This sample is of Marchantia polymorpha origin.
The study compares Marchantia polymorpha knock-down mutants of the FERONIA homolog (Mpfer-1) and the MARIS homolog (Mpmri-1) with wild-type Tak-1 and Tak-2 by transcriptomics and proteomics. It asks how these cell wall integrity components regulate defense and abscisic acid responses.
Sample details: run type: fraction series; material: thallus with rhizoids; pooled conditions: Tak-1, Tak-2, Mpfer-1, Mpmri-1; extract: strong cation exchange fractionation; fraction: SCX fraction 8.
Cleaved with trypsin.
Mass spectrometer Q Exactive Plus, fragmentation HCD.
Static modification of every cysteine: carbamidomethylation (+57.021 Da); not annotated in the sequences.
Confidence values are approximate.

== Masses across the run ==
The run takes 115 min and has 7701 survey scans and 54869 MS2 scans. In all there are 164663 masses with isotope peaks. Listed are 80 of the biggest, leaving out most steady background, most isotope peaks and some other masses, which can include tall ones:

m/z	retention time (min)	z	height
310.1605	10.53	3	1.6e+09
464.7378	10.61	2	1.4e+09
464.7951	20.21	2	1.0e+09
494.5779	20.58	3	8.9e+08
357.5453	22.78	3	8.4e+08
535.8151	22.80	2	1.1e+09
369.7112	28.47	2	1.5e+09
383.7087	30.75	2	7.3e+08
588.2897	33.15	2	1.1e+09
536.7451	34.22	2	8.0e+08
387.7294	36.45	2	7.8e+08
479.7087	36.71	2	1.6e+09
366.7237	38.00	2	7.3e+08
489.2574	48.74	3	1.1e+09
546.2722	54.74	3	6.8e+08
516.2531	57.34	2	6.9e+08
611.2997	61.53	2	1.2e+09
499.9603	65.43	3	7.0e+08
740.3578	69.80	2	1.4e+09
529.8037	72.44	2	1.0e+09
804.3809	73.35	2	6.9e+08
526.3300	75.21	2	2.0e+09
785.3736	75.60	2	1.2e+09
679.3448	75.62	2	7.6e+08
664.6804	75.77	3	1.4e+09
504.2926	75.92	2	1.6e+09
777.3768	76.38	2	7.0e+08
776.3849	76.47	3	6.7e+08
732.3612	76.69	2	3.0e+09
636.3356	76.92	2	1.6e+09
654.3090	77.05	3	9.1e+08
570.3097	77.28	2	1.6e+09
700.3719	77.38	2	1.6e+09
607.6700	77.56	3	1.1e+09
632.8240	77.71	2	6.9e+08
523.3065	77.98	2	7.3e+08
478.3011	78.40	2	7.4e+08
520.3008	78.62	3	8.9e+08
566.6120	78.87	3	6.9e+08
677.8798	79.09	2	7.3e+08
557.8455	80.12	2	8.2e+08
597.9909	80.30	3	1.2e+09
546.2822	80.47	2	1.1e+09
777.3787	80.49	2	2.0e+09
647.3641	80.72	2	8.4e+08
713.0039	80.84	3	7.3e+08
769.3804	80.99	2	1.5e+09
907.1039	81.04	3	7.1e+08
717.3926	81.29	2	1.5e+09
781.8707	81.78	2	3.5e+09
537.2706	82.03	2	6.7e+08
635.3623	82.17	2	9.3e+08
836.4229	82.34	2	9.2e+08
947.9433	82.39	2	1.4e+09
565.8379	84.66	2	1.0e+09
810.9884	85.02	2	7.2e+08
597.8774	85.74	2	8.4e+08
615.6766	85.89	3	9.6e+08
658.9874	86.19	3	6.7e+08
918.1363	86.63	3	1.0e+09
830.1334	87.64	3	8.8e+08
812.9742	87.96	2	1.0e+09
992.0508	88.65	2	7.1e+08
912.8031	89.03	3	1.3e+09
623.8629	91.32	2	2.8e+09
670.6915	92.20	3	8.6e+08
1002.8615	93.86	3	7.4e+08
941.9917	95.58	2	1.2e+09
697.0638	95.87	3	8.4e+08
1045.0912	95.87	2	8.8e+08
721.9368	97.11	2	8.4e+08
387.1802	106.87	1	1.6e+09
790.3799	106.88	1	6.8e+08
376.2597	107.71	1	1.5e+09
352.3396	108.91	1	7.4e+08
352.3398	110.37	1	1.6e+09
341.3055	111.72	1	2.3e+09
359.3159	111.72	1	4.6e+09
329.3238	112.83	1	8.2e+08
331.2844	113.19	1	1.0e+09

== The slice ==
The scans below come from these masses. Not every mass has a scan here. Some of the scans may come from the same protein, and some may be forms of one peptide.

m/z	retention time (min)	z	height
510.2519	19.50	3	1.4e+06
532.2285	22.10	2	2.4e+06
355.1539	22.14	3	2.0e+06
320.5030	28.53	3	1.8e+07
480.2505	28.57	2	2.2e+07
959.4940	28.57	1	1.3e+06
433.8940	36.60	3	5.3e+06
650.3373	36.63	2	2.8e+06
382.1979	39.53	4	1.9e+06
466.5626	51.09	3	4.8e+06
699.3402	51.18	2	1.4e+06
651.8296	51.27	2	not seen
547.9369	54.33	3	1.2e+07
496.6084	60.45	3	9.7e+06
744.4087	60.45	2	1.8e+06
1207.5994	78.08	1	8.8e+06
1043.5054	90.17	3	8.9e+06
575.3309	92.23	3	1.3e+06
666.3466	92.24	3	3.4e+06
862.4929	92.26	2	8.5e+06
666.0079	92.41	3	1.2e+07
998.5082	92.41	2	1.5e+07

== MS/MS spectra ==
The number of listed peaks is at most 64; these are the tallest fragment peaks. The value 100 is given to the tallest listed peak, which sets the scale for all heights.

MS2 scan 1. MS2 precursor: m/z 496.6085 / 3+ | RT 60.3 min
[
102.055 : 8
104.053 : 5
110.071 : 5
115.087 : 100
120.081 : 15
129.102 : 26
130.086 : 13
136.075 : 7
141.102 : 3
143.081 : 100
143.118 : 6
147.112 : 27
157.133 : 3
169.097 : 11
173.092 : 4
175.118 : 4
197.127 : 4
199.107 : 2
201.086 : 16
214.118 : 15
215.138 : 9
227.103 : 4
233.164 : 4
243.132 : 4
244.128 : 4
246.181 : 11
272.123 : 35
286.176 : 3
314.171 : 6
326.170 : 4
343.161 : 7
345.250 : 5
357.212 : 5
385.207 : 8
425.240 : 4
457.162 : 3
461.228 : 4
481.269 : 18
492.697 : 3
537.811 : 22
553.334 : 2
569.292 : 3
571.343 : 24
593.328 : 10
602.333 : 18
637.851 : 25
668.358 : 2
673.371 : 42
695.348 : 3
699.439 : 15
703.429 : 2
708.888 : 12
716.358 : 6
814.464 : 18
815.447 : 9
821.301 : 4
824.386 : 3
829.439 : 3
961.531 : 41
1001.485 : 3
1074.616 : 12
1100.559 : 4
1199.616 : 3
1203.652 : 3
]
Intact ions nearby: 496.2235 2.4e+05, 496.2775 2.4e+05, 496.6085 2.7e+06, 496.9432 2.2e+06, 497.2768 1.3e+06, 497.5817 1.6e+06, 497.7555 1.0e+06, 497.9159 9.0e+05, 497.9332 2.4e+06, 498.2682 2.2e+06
Top candidate: AAAAEIFDKPEVVK
Probability: 99%
Source protein: Glutamine synthetase (AXG93_1052s1080, A0A176VVX0)
Labelled peaks: 147.112 -> y1; 246.181 -> y2; 345.250 -> y3; 571.343 -> y5; 286.176 -> y5^2+; 699.439 -> y6; 814.464 -> y7; 961.531 -> y8; 481.269 -> y8^2+; 1074.616 -> y9; 537.811 -> y9^2+; 1203.652 -> y10; 602.333 -> y10^2+; 637.851 -> y11^2+; 673.371 -> y12^2+; 708.888 -> y13^2+; 143.081 -> b2; 214.118 -> b3; 129.102 -> y1-18; 130.086 -> y1-17; 553.334 -> y5-18; 593.328 -> y10-18^2+; 115.087 -> a2; 173.092 -> AE-28 internal; 199.107 -> PE-28 internal; 201.086 -> AE internal; 215.138 -> EI-28 internal; 227.103 -> PE internal; 243.132 -> EI internal; 244.128 -> DK internal; 272.123 -> AAE internal; 314.171 -> AEI internal; 326.170 -> PEV internal; 343.161 -> AAAE internal; 385.207 -> AAEI internal; 425.240 -> PEVV internal; 102.055 -> E immonium; 120.081 -> F immonium

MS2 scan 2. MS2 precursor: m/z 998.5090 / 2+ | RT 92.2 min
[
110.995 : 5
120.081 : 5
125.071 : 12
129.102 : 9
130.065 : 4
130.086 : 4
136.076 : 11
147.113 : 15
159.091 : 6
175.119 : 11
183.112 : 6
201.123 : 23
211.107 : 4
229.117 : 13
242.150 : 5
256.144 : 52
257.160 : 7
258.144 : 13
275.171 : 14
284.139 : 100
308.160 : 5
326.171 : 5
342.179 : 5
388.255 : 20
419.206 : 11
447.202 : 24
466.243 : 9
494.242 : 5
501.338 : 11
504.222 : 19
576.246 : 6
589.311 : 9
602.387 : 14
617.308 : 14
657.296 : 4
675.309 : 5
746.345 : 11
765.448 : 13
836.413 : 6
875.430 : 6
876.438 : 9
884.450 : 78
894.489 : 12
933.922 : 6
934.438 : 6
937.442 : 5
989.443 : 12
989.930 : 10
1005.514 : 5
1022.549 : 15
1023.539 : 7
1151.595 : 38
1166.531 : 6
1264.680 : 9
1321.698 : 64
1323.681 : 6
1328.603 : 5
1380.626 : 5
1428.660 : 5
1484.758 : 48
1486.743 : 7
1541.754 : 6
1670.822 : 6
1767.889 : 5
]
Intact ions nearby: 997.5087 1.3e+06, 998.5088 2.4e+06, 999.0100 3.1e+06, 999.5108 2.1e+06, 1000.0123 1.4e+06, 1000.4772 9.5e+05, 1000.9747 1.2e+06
Top candidate: EVPWYGIEQEYTLLQK
Probability: 99%
Source protein: Glutamine synthetase (AXG93_1052s1080, A0A176VVX0)
Labelled peaks: 147.113 -> y1; 275.171 -> y2; 388.255 -> y3; 501.338 -> y4; 602.387 -> y5; 765.448 -> y6; 894.489 -> y7; 1022.549 -> y8; 1151.595 -> y9; 1264.680 -> y10; 1321.698 -> y11; 1484.758 -> y12; 1767.889 -> y14; 884.450 -> y14^2+; 229.117 -> b2; 326.171 -> b3; 675.309 -> b5; 129.102 -> y1-18; 130.086 -> y1-17; 257.160 -> y2-18; 258.144 -> y2-17; 1005.514 -> y8-17; 211.107 -> b2-18; 308.160 -> b3-18; 494.242 -> b4-18; 657.296 -> b5-18; 201.123 -> a2; 242.150 -> LQ internal; 256.144 -> PW-28 internal; 284.139 -> PW internal; 447.202 -> PWY internal; 504.222 -> PWYG internal; 617.308 -> PWYGI internal; 746.345 -> PWYGIE internal; 136.076 -> Y immonium; 159.091 -> W immonium

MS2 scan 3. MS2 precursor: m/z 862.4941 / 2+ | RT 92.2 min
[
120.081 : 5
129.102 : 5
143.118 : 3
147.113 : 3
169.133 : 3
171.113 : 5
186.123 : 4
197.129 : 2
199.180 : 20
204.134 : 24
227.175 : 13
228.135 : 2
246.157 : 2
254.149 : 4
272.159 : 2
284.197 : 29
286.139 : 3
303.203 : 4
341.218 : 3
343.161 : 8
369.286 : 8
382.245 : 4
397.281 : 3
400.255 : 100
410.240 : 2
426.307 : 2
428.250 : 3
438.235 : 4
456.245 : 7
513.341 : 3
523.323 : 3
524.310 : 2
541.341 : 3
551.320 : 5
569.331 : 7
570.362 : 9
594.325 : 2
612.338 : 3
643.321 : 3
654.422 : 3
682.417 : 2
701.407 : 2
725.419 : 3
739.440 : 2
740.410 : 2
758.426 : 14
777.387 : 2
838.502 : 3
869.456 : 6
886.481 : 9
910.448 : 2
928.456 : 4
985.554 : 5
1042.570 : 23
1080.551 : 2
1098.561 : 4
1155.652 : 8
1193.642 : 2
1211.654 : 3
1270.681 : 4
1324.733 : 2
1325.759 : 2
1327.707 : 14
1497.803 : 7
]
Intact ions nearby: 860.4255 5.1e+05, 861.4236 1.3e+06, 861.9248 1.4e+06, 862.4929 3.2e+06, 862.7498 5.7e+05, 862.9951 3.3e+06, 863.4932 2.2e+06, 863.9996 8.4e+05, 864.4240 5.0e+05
Top candidate: ILGLGDLGVQGMGIPVGK
Probability: 99%
Source protein: Malic enzyme (Mp_3g23500, A0AAF6B403)
Labelled peaks: 147.113 -> y1; 204.134 -> y2; 303.203 -> y3; 400.255 -> y4; 513.341 -> y5; 570.362 -> y6; 701.407 -> y7; 758.426 -> y8; 886.481 -> y9; 985.554 -> y10; 1042.570 -> y11; 1155.652 -> y12; 1270.681 -> y13; 1327.707 -> y14; 1497.803 -> y16; 227.175 -> b2; 284.197 -> b3; 397.281 -> b4; 569.331 -> b6; 682.417 -> b7; 739.440 -> b8; 838.502 -> b9; 1211.654 -> b13; 1324.733 -> b14; 129.102 -> y1-18; 186.123 -> y2-18; 382.245 -> y4-18; 869.456 -> y9-17; 740.410 -> y16-18^2+; 551.320 -> b6-18; 1193.642 -> b13-18; 199.180 -> a2; 369.286 -> a4; 654.422 -> a7; 143.118 -> LG-28 internal; 169.133 -> PV-28 internal; 171.113 -> LG internal; 197.129 -> PV internal; 228.135 -> VQ internal; 254.149 -> PVG internal; 286.139 -> LGD internal; 341.218 -> LGLG internal; 343.161 -> GLGD internal

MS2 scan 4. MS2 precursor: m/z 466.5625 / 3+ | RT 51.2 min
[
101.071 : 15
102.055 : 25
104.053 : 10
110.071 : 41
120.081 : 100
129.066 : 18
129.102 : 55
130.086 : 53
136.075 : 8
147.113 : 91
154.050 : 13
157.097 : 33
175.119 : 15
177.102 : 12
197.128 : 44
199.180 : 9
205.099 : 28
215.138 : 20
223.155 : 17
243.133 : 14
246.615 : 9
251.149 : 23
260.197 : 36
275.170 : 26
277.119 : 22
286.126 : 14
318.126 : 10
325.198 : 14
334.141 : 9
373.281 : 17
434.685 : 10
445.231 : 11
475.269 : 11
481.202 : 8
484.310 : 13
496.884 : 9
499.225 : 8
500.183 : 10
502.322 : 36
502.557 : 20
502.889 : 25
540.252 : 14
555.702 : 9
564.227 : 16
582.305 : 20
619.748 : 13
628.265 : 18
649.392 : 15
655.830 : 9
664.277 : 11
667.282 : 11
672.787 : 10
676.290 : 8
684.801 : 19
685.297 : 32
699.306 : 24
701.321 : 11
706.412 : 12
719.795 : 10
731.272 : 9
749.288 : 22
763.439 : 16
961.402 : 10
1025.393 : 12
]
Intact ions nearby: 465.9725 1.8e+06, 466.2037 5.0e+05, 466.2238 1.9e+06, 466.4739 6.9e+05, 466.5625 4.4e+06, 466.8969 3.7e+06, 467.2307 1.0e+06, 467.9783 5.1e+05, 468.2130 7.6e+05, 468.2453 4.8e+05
Top candidate: SM[Oxidation]REDGGFEIIK
Probability: 99%
Source protein: Glutamine synthetase (AXG93_1052s1080, A0A176VVX0)
Labelled peaks: 147.113 -> y1; 260.197 -> y2; 373.281 -> y3; 502.322 -> y4; 649.392 -> y5; 325.198 -> y5^2+; 706.412 -> y6; 763.439 -> y7; 582.305 -> y10^2+; 318.126 -> b5^2+; 749.288 -> b7; 1025.393 -> b9; 129.102 -> y1-18; 130.086 -> y1-17; 484.310 -> y4-18; 628.265 -> b6-64; 731.272 -> b7-18; 961.402 -> b9-64; 445.231 -> precursor-64^3+; 334.141 -> GFE internal; 102.055 -> E immonium; 104.053 -> M immonium; 120.081 -> F immonium

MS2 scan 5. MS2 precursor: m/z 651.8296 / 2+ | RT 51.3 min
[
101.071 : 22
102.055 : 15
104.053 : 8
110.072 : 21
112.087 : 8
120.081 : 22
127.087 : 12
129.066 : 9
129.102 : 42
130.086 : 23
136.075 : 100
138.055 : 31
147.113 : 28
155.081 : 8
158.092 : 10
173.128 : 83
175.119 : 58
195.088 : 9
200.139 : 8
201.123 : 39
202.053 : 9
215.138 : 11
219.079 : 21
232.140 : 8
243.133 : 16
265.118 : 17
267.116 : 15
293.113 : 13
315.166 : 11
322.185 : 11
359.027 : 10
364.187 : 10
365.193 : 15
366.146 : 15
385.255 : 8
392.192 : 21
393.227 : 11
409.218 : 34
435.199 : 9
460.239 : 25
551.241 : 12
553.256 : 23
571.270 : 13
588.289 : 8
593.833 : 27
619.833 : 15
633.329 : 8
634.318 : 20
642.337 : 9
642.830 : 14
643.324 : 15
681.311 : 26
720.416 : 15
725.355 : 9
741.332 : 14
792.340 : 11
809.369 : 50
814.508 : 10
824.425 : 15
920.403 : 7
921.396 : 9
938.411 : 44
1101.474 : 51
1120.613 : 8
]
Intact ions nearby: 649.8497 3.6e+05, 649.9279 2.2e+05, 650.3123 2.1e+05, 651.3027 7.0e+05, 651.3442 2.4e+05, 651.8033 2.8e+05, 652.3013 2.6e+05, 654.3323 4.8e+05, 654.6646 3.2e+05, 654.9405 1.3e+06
Top candidate: not identified
Several fragments fit a peptide of similar m/z: SLYEQQCAFR, 2+, precursor 651.30. Ions: 175.119 -> y1; 201.123 -> b2; 322.185 -> y2; 364.187 -> b3; 393.227 -> y3; 553.256 -> y4; 681.311 -> y5; 809.369 -> y6; 938.411 -> y7; 1101.474 -> y8

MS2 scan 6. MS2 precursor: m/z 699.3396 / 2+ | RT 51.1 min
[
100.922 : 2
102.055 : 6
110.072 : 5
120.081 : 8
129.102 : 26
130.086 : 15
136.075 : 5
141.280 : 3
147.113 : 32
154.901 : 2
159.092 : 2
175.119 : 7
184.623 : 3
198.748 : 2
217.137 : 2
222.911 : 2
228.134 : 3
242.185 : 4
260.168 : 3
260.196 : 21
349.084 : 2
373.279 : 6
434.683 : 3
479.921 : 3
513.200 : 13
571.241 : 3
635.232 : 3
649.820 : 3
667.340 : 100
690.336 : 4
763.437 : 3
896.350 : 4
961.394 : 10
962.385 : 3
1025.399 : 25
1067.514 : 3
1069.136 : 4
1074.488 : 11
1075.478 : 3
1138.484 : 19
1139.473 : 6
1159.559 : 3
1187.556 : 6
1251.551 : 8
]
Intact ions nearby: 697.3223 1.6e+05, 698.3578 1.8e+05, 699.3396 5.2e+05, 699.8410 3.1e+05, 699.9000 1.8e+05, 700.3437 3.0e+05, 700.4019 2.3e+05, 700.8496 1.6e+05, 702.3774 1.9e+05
Same neutral mass as scan 4, in a different charge state and at about the same time. Recurring here: that scan's b9, y1, y2, y3 and y7.
Top candidate: SM[Oxidation]REDGGFEIIK
Probability: 90%
Source protein: Glutamine synthetase (AXG93_1052s1080, A0A176VVX0)
Labelled peaks: 147.113 -> y1; 260.196 -> y2; 373.279 -> y3; 763.437 -> y7; 896.350 -> b8; 1025.399 -> b9; 513.200 -> b9^2+; 1138.484 -> b10; 1251.551 -> b11; 129.102 -> y1-18; 130.086 -> y1-17; 242.185 -> y2-18; 961.394 -> b9-64; 1074.488 -> b10-64; 667.340 -> precursor-64^2+; 690.336 -> precursor-18^2+; 102.055 -> E immonium; 120.081 -> F immonium

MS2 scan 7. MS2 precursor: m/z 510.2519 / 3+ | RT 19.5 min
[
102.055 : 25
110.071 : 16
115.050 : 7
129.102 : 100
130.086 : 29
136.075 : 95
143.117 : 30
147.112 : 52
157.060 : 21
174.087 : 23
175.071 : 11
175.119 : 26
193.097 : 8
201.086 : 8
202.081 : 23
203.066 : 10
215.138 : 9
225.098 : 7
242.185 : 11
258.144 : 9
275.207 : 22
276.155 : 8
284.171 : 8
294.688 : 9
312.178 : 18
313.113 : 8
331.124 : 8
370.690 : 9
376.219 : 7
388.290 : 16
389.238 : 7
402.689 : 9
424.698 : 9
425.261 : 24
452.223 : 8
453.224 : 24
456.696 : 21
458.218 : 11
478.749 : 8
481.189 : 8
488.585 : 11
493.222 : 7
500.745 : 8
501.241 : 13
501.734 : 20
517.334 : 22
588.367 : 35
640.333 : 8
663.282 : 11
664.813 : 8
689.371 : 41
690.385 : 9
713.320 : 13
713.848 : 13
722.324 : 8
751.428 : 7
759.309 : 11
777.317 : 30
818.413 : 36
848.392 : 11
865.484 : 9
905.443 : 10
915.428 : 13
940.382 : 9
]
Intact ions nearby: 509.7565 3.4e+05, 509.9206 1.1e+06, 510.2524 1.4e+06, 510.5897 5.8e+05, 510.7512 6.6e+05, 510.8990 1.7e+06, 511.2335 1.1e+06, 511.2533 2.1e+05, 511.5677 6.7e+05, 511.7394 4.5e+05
Top candidate: TM[Oxidation]REEGGYAEIKK selected as M+1
Probability: 90%
Source protein: a variant or close relative of Glutamine synthetase (AXG93_1052s1080, A0A176VVX0)
Labelled peaks: 147.112 -> y1; 275.207 -> y2; 388.290 -> y3; 517.334 -> y4; 588.367 -> y5; 294.688 -> y5^2+; 751.428 -> y6; 376.219 -> y6^2+; 865.484 -> y8; 640.333 -> y11^2+; 713.848 -> y12^2+; 663.282 -> b5; 777.317 -> b7; 940.382 -> b8; 129.102 -> y1-18; 130.086 -> y1-17; 713.320 -> b7-64; 759.309 -> b7-18; 488.585 -> precursor-64^3+; 102.055 -> E immonium; 136.075 -> Y immonium

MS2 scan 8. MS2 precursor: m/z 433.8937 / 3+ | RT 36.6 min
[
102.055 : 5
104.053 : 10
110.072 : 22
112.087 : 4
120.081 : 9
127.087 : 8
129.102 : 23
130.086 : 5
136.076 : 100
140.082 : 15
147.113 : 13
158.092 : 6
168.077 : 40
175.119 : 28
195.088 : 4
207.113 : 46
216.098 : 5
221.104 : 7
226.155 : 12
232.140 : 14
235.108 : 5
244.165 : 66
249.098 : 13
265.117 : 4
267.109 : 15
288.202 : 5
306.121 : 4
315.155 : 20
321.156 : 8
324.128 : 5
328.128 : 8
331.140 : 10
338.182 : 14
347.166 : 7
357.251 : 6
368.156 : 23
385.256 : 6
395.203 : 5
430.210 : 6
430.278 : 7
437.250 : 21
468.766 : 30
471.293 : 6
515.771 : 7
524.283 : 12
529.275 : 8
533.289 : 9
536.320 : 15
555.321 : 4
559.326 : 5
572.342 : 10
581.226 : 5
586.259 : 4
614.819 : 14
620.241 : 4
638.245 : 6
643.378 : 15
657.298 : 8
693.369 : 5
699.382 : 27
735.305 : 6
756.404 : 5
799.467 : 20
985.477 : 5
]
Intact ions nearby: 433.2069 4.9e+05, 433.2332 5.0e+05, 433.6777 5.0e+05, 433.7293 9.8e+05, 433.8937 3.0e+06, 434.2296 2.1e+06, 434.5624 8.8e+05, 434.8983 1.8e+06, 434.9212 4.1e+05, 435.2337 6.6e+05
Top candidate: AYEHGVATNLPK
Probability: 99%
Source protein: Malic enzyme (Mp_3g23500, A0AAF6B403)
Labelled peaks: 147.113 -> y1; 244.165 -> y2; 357.251 -> y3; 471.293 -> y4; 572.342 -> y5; 643.378 -> y6; 799.467 -> y8; 468.766 -> y9^2+; 533.289 -> y10^2+; 614.819 -> y11^2+; 235.108 -> b2; 657.298 -> b6; 129.102 -> y1-18; 130.086 -> y1-17; 226.155 -> y2-18; 524.283 -> y10-18^2+; 207.113 -> a2; 195.088 -> HG internal; 216.098 -> TN internal; 249.098 -> EH-18 internal; 267.109 -> EH internal; 306.121 -> EHG-18 internal; 324.128 -> EHG internal; 102.055 -> E immonium; 110.072 -> H immonium; 136.076 -> Y immonium

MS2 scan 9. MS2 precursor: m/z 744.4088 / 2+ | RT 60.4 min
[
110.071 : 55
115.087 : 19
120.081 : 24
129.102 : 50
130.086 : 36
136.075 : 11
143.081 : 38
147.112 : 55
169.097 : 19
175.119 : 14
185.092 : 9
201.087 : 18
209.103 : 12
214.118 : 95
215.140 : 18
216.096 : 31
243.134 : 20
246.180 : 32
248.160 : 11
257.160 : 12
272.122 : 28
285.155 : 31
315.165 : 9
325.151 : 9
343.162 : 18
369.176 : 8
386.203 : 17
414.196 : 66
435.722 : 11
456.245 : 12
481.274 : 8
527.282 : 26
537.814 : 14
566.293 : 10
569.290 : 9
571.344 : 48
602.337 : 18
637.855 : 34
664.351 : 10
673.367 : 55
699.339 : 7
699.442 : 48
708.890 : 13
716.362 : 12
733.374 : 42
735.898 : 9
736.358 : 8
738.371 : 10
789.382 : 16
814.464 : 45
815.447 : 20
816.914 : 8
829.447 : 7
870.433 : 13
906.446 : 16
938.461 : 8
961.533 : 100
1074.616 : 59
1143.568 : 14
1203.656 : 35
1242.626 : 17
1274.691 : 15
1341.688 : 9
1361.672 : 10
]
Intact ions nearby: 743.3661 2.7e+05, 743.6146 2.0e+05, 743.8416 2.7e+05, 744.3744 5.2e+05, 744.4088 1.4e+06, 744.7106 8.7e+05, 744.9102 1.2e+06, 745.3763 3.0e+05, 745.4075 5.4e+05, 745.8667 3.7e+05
Same neutral mass as scan 1, at another charge and at about the same time. The peaks in common include that scan's y8^2+, y9, y9^2+, y10, y10^2+, y11^2+, y12^2+ and y13^2+.
Top candidate: AAAAEIFDKPEVVK
Probability: 99%
Source protein: Glutamine synthetase (AXG93_1052s1080, A0A176VVX0)
Labelled peaks: 147.112 -> y1; 246.180 -> y2; 571.344 -> y5; 699.442 -> y6; 814.464 -> y7; 961.533 -> y8; 481.274 -> y8^2+; 1074.616 -> y9; 537.814 -> y9^2+; 1203.656 -> y10; 602.337 -> y10^2+; 1274.691 -> y11; 637.855 -> y11^2+; 673.367 -> y12^2+; 708.890 -> y13^2+; 143.081 -> b2; 214.118 -> b3; 285.155 -> b4; 414.196 -> b5; 527.282 -> b6; 789.382 -> b8; 1143.568 -> b11; 1242.626 -> b12; 1341.688 -> b13; 129.102 -> y1-18; 130.086 -> y1-17; 115.087 -> a2; 257.160 -> a4; 386.203 -> a5; 735.898 -> precursor-17^2+; 201.087 -> AE internal; 215.140 -> EI-28 internal; 243.134 -> EI internal; 272.122 -> AAE internal; 343.162 -> AAAE internal; 120.081 -> F immonium

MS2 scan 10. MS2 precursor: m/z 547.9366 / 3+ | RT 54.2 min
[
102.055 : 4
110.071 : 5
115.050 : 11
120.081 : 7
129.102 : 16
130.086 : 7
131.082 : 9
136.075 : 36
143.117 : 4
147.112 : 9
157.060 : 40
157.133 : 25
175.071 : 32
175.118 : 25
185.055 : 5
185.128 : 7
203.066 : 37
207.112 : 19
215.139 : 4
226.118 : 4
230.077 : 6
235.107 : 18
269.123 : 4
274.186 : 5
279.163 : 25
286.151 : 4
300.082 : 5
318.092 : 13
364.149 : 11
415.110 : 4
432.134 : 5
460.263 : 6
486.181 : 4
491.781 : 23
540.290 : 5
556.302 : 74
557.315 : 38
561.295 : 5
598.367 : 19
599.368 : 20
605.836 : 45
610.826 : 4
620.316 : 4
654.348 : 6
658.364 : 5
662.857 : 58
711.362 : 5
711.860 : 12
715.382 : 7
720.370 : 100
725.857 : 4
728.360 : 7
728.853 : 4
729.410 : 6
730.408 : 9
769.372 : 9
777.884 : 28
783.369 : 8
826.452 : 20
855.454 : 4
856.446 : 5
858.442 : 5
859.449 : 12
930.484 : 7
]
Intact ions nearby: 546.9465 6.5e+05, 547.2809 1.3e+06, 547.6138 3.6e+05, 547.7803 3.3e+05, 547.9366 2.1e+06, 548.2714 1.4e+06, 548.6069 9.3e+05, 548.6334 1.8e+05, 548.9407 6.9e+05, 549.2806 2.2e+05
Top candidate: SDDNVERPATPWVR
Probability: 99%
Source protein: Malic enzyme (Mp_3g23500, A0AAF6B403)
Labelled peaks: 175.118 -> y1; 274.186 -> y2; 460.263 -> y3; 557.315 -> y4; 279.163 -> y4^2+; 658.364 -> y5; 826.452 -> y7; 491.781 -> y8^2+; 556.302 -> y9^2+; 605.836 -> y10^2+; 662.857 -> y11^2+; 720.370 -> y12^2+; 777.884 -> y13^2+; 203.066 -> b2; 318.092 -> b3; 432.134 -> b4; 540.290 -> y4-17; 654.348 -> y11-17^2+; 711.362 -> y12-18^2+; 711.860 -> y12-17^2+; 769.372 -> y13-17^2+; 185.055 -> b2-18; 300.082 -> b3-18; 415.110 -> b4-17; 175.071 -> a2; 230.077 -> DN internal; 286.151 -> ER internal; 102.055 -> E immonium

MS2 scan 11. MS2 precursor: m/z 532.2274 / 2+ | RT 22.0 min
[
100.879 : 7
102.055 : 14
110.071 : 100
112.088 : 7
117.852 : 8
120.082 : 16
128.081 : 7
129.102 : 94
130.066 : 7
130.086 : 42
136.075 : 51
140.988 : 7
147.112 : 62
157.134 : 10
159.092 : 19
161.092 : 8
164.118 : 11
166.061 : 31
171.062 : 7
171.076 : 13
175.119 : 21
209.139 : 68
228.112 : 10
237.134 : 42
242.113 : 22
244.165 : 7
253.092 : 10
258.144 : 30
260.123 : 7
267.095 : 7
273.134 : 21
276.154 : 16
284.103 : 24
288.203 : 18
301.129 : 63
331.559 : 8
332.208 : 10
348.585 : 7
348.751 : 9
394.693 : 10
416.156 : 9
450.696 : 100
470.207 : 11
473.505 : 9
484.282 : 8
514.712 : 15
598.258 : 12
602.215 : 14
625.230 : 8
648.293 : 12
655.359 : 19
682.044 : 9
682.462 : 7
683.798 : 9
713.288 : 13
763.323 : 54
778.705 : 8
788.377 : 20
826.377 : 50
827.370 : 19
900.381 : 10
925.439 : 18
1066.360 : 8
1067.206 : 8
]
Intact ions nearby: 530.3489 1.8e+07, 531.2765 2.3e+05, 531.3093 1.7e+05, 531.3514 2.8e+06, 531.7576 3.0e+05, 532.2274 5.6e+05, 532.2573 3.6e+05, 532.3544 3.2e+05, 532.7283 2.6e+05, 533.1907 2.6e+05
Top candidate: YHDDAWEK
Probability: 99%
Source protein: Malic enzyme (Mp_3g23500, A0AAF6B403)
Labelled peaks: 147.112 -> y1; 276.154 -> y2; 648.293 -> y5; 763.323 -> y6; 900.381 -> y7; 450.696 -> y7^2+; 301.129 -> b2; 416.156 -> b3; 602.215 -> b5; 129.102 -> y1-18; 130.086 -> y1-17; 258.144 -> y2-18; 273.134 -> a2; 253.092 -> HD internal; 102.055 -> E immonium; 110.071 -> H immonium; 136.075 -> Y immonium; 159.092 -> W immonium

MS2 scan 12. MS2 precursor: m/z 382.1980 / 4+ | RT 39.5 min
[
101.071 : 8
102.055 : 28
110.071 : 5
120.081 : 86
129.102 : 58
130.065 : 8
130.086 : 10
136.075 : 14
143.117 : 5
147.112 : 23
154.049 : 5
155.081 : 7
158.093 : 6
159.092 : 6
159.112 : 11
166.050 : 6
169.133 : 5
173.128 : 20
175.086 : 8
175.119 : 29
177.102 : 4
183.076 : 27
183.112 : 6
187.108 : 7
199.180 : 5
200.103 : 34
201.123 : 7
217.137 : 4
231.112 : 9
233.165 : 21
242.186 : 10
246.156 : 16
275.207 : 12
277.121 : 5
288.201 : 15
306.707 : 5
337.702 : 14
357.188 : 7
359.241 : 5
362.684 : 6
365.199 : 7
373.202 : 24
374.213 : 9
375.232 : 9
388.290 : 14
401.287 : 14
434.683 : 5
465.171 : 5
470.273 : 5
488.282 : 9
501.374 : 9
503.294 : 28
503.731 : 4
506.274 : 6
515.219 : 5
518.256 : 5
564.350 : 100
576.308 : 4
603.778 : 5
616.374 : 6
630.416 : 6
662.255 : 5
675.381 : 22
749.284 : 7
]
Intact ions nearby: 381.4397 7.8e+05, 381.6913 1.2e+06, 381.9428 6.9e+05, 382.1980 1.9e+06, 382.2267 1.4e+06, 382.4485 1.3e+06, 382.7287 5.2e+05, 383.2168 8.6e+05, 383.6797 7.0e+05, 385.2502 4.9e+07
Relative to scan 4, the neutral mass is about 128.10 Da heavier. The peaks in common include scan 4's b7 and y1. Shifted by that mass: scan 4's y2 to 388.290 (y3 here), y3 to 501.374 (y4 here), y4 to 630.416 (y5 here).
Top candidate: SM[Oxidation]REDGGFEIIKK
Probability: 99%
Source protein: Glutamine synthetase (AXG93_1052s1080, A0A176VVX0)
Labelled peaks: 147.112 -> y1; 275.207 -> y2; 388.290 -> y3; 501.374 -> y4; 630.416 -> y5; 749.284 -> b7; 129.102 -> y1-18; 130.086 -> y1-17; 306.707 -> y5-18^2+; 102.055 -> E immonium; 120.081 -> F immonium

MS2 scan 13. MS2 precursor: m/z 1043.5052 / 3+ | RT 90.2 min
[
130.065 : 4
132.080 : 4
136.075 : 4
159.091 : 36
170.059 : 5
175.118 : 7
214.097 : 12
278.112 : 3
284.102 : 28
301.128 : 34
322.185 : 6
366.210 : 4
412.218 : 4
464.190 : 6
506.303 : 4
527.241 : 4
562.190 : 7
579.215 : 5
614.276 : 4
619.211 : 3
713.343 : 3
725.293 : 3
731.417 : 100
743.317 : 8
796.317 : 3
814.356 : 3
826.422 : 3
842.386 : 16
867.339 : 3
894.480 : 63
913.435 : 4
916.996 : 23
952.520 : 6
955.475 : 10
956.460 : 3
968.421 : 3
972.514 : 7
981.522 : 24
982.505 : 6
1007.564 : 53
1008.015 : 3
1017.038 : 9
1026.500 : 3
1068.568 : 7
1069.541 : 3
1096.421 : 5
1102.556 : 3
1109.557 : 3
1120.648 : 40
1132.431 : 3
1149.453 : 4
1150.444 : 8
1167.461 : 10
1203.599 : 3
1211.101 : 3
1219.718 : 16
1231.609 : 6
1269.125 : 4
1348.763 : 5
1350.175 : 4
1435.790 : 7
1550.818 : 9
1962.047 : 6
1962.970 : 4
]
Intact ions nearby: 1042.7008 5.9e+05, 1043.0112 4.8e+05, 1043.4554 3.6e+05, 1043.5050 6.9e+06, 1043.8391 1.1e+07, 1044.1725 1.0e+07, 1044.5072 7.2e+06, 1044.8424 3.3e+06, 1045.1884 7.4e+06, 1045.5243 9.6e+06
Top candidate: KWNYDGSSTGQAPGEDSEVILYPQAIFR
Probability: 90%
Source protein: Glutamine synthetase (AXG93_1052s1080, A0A176VVX0)
Labelled peaks: 175.118 -> y1; 322.185 -> y2; 506.303 -> y4; 731.417 -> y6; 366.210 -> y6^2+; 894.480 -> y7; 1007.564 -> y8; 1120.648 -> y9; 1219.718 -> y10; 1348.763 -> y11; 1435.790 -> y12; 1550.818 -> y13; 1008.015 -> y18-18^2+; 278.112 -> NY internal; 301.128 -> WN internal; 464.190 -> WNY internal; 579.215 -> WNYD internal; 136.075 -> Y immonium; 159.091 -> W immonium

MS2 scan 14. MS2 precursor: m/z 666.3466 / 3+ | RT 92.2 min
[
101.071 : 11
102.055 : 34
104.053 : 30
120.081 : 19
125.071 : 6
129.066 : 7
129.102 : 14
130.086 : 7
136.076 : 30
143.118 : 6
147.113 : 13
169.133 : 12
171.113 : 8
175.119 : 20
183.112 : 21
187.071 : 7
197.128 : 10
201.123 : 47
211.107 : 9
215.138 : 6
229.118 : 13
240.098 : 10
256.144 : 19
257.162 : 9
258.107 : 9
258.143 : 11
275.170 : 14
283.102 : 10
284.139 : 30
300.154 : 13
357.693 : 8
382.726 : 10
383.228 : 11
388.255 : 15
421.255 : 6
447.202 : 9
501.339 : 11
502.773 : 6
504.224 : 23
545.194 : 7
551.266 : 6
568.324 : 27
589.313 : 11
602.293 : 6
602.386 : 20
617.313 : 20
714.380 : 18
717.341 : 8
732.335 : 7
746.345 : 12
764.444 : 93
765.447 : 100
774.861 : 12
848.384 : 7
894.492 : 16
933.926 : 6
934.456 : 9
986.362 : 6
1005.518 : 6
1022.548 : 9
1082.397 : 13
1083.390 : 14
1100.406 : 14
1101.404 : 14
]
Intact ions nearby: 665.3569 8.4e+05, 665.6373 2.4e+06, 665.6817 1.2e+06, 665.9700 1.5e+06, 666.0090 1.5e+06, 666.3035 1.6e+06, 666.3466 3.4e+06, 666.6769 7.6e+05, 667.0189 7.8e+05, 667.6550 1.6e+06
Top candidate: EVPWYGIEQEYTLLQK selected as M+1
Probability: 90%
Source protein: Glutamine synthetase (AXG93_1052s1080, A0A176VVX0)
Labelled peaks: 147.113 -> y1; 275.170 -> y2; 388.255 -> y3; 501.339 -> y4; 602.386 -> y5; 765.447 -> y6; 383.228 -> y6^2+; 894.492 -> y7; 1022.548 -> y8; 229.118 -> b2; 732.335 -> b6; 129.102 -> y1-18; 130.086 -> y1-17; 257.162 -> y2-18; 258.143 -> y2-17; 1005.518 -> y8-17; 502.773 -> y8-18^2+; 211.107 -> b2-18; 102.055 -> a1; 201.123 -> a2; 300.154 -> GIE internal; 447.202 -> PWY internal; 504.224 -> PWYG internal; 746.345 -> PWYGIE internal; 101.071 -> Q immonium; 136.076 -> Y immonium

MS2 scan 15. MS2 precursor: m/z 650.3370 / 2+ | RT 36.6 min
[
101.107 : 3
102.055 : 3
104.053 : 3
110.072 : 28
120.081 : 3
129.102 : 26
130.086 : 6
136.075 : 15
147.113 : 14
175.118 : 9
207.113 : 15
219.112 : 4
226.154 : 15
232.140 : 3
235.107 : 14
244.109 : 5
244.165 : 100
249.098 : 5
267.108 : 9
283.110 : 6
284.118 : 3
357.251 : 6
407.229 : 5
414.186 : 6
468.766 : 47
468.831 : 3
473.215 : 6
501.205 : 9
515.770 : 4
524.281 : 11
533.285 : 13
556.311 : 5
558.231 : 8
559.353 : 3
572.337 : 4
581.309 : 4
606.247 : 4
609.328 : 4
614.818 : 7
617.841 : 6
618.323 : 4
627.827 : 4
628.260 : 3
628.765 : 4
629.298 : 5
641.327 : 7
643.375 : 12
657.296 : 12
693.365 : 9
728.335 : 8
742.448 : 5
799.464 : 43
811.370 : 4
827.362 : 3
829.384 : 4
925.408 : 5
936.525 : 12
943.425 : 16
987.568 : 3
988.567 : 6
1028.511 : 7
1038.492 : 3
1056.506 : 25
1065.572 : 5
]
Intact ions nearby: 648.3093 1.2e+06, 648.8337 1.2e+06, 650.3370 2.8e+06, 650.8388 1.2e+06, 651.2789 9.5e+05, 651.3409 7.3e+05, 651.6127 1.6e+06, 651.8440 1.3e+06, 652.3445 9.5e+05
The same neutral mass as scan 8, in a different charge state and at about the same time. Recurring here: scan 8's y2, y3, y5, y6, y8, y9^2+, y10^2+ and y11^2+.
Top candidate: AYEHGVATNLPK
Probability: 99%
Source protein: Malic enzyme (Mp_3g23500, A0AAF6B403)
Labelled peaks: 147.113 -> y1; 244.165 -> y2; 357.251 -> y3; 572.337 -> y5; 643.375 -> y6; 742.448 -> y7; 799.464 -> y8; 936.525 -> y9; 468.766 -> y9^2+; 1065.572 -> y10; 533.285 -> y10^2+; 614.818 -> y11^2+; 235.107 -> b2; 501.205 -> b4; 558.231 -> b5; 657.296 -> b6; 728.335 -> b7; 829.384 -> b8; 943.425 -> b9; 1056.506 -> b10; 129.102 -> y1-18; 130.086 -> y1-17; 226.154 -> y2-18; 524.281 -> y10-18^2+; 811.370 -> b8-18; 925.408 -> b9-18; 1038.492 -> b10-18; 207.113 -> a2; 473.215 -> a4; 629.298 -> a6; 1028.511 -> a10; 641.327 -> precursor-18^2+; 249.098 -> EH-18 internal; 267.108 -> EH internal; 101.107 -> K immonium; 102.055 -> E immonium; 110.072 -> H immonium; 136.075 -> Y immonium

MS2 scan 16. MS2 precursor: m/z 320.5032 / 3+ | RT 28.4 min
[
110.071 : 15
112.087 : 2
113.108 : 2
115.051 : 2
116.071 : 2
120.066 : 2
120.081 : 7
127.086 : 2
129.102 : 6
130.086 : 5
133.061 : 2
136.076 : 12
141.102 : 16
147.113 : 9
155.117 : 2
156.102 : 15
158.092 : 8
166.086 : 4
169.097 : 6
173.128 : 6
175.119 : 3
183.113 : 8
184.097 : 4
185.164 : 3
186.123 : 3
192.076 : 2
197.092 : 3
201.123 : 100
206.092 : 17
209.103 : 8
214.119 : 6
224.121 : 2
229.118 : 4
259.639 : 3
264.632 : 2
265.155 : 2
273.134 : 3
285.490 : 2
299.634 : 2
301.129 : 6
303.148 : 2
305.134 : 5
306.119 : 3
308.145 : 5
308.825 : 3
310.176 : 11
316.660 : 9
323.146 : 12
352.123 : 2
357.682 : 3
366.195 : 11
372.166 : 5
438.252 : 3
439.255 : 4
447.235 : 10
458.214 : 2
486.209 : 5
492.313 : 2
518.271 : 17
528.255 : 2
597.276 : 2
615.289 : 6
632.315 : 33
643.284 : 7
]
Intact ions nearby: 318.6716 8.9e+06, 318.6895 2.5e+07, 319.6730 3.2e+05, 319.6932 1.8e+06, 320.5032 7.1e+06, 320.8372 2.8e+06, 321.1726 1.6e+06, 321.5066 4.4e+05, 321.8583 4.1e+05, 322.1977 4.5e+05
Top candidate: DIVNAHYK
Probability: 99%
Source protein: Glutamine synthetase (AXG93_1052s1080, A0A176VVX0)
Labelled peaks: 147.113 -> y1; 310.176 -> y2; 447.235 -> y3; 224.121 -> y3^2+; 518.271 -> y4; 259.639 -> y4^2+; 632.315 -> y5; 316.660 -> y5^2+; 366.195 -> y6^2+; 229.118 -> b2; 129.102 -> y1-18; 130.086 -> y1-17; 615.289 -> y5-17; 308.145 -> y5-17^2+; 357.682 -> y6-17^2+; 201.123 -> a2; 186.123 -> VN-28 internal; 209.103 -> AH internal; 214.119 -> VN internal; 273.134 -> HY-28 internal; 301.129 -> HY internal; 323.146 -> NAH internal; 372.166 -> AHY internal; 486.209 -> NAHY internal; 110.071 -> H immonium; 136.076 -> Y immonium

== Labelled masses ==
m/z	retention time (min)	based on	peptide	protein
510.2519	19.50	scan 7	TM[Oxidation]REEGGYAEIKK selected as M+1	a variant or close relative of Glutamine synthetase (A0A176VVX0)
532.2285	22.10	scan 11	YHDDAWEK	Malic enzyme (A0AAF6B403)
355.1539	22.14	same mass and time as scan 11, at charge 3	YHDDAWEK	Malic enzyme (A0AAF6B403)
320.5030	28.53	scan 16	DIVNAHYK	Glutamine synthetase (A0A176VVX0)
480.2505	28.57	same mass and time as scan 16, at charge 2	DIVNAHYK	Glutamine synthetase (A0A176VVX0)
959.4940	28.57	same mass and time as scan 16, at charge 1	DIVNAHYK	Glutamine synthetase (A0A176VVX0)
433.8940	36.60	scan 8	AYEHGVATNLPK	Malic enzyme (A0AAF6B403)
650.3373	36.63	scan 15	AYEHGVATNLPK	Malic enzyme (A0AAF6B403)
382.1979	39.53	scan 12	SM[Oxidation]REDGGFEIIKK	Glutamine synthetase (A0A176VVX0)
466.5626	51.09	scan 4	SM[Oxidation]REDGGFEIIK	Glutamine synthetase (A0A176VVX0)
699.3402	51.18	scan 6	SM[Oxidation]REDGGFEIIK	Glutamine synthetase (A0A176VVX0)
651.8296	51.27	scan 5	unknown	-
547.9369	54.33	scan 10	SDDNVERPATPWVR	Malic enzyme (A0AAF6B403)
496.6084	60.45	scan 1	AAAAEIFDKPEVVK	Glutamine synthetase (A0A176VVX0)
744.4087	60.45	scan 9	AAAAEIFDKPEVVK	Glutamine synthetase (A0A176VVX0)
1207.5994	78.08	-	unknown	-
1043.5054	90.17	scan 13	KWNYDGSSTGQAPGEDSEVILYPQAIFR	Glutamine synthetase (A0A176VVX0)
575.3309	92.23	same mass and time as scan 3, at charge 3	ILGLGDLGVQGMGIPVGK	Malic enzyme (A0AAF6B403)
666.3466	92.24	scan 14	EVPWYGIEQEYTLLQK selected as M+1	Glutamine synthetase (A0A176VVX0)
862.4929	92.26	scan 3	ILGLGDLGVQGMGIPVGK	Malic enzyme (A0AAF6B403)
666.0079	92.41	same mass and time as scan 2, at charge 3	EVPWYGIEQEYTLLQK	Glutamine synthetase (A0A176VVX0)
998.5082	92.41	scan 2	EVPWYGIEQEYTLLQK	Glutamine synthetase (A0A176VVX0)

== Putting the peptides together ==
- Scans 1, 2, 4, 6, 7, 9, 12, 13, 14 and 16: 7 peptides of Glutamine synthetase (AXG93_1052s1080, A0A176VVX0) or of its close relatives.
- Scans 3, 8, 10, 11 and 15: 4 peptides of Malic enzyme (Mp_3g23500, A0AAF6B403). These scans cover residues 46-67, 213-230 and 579-590 of its 611 residues.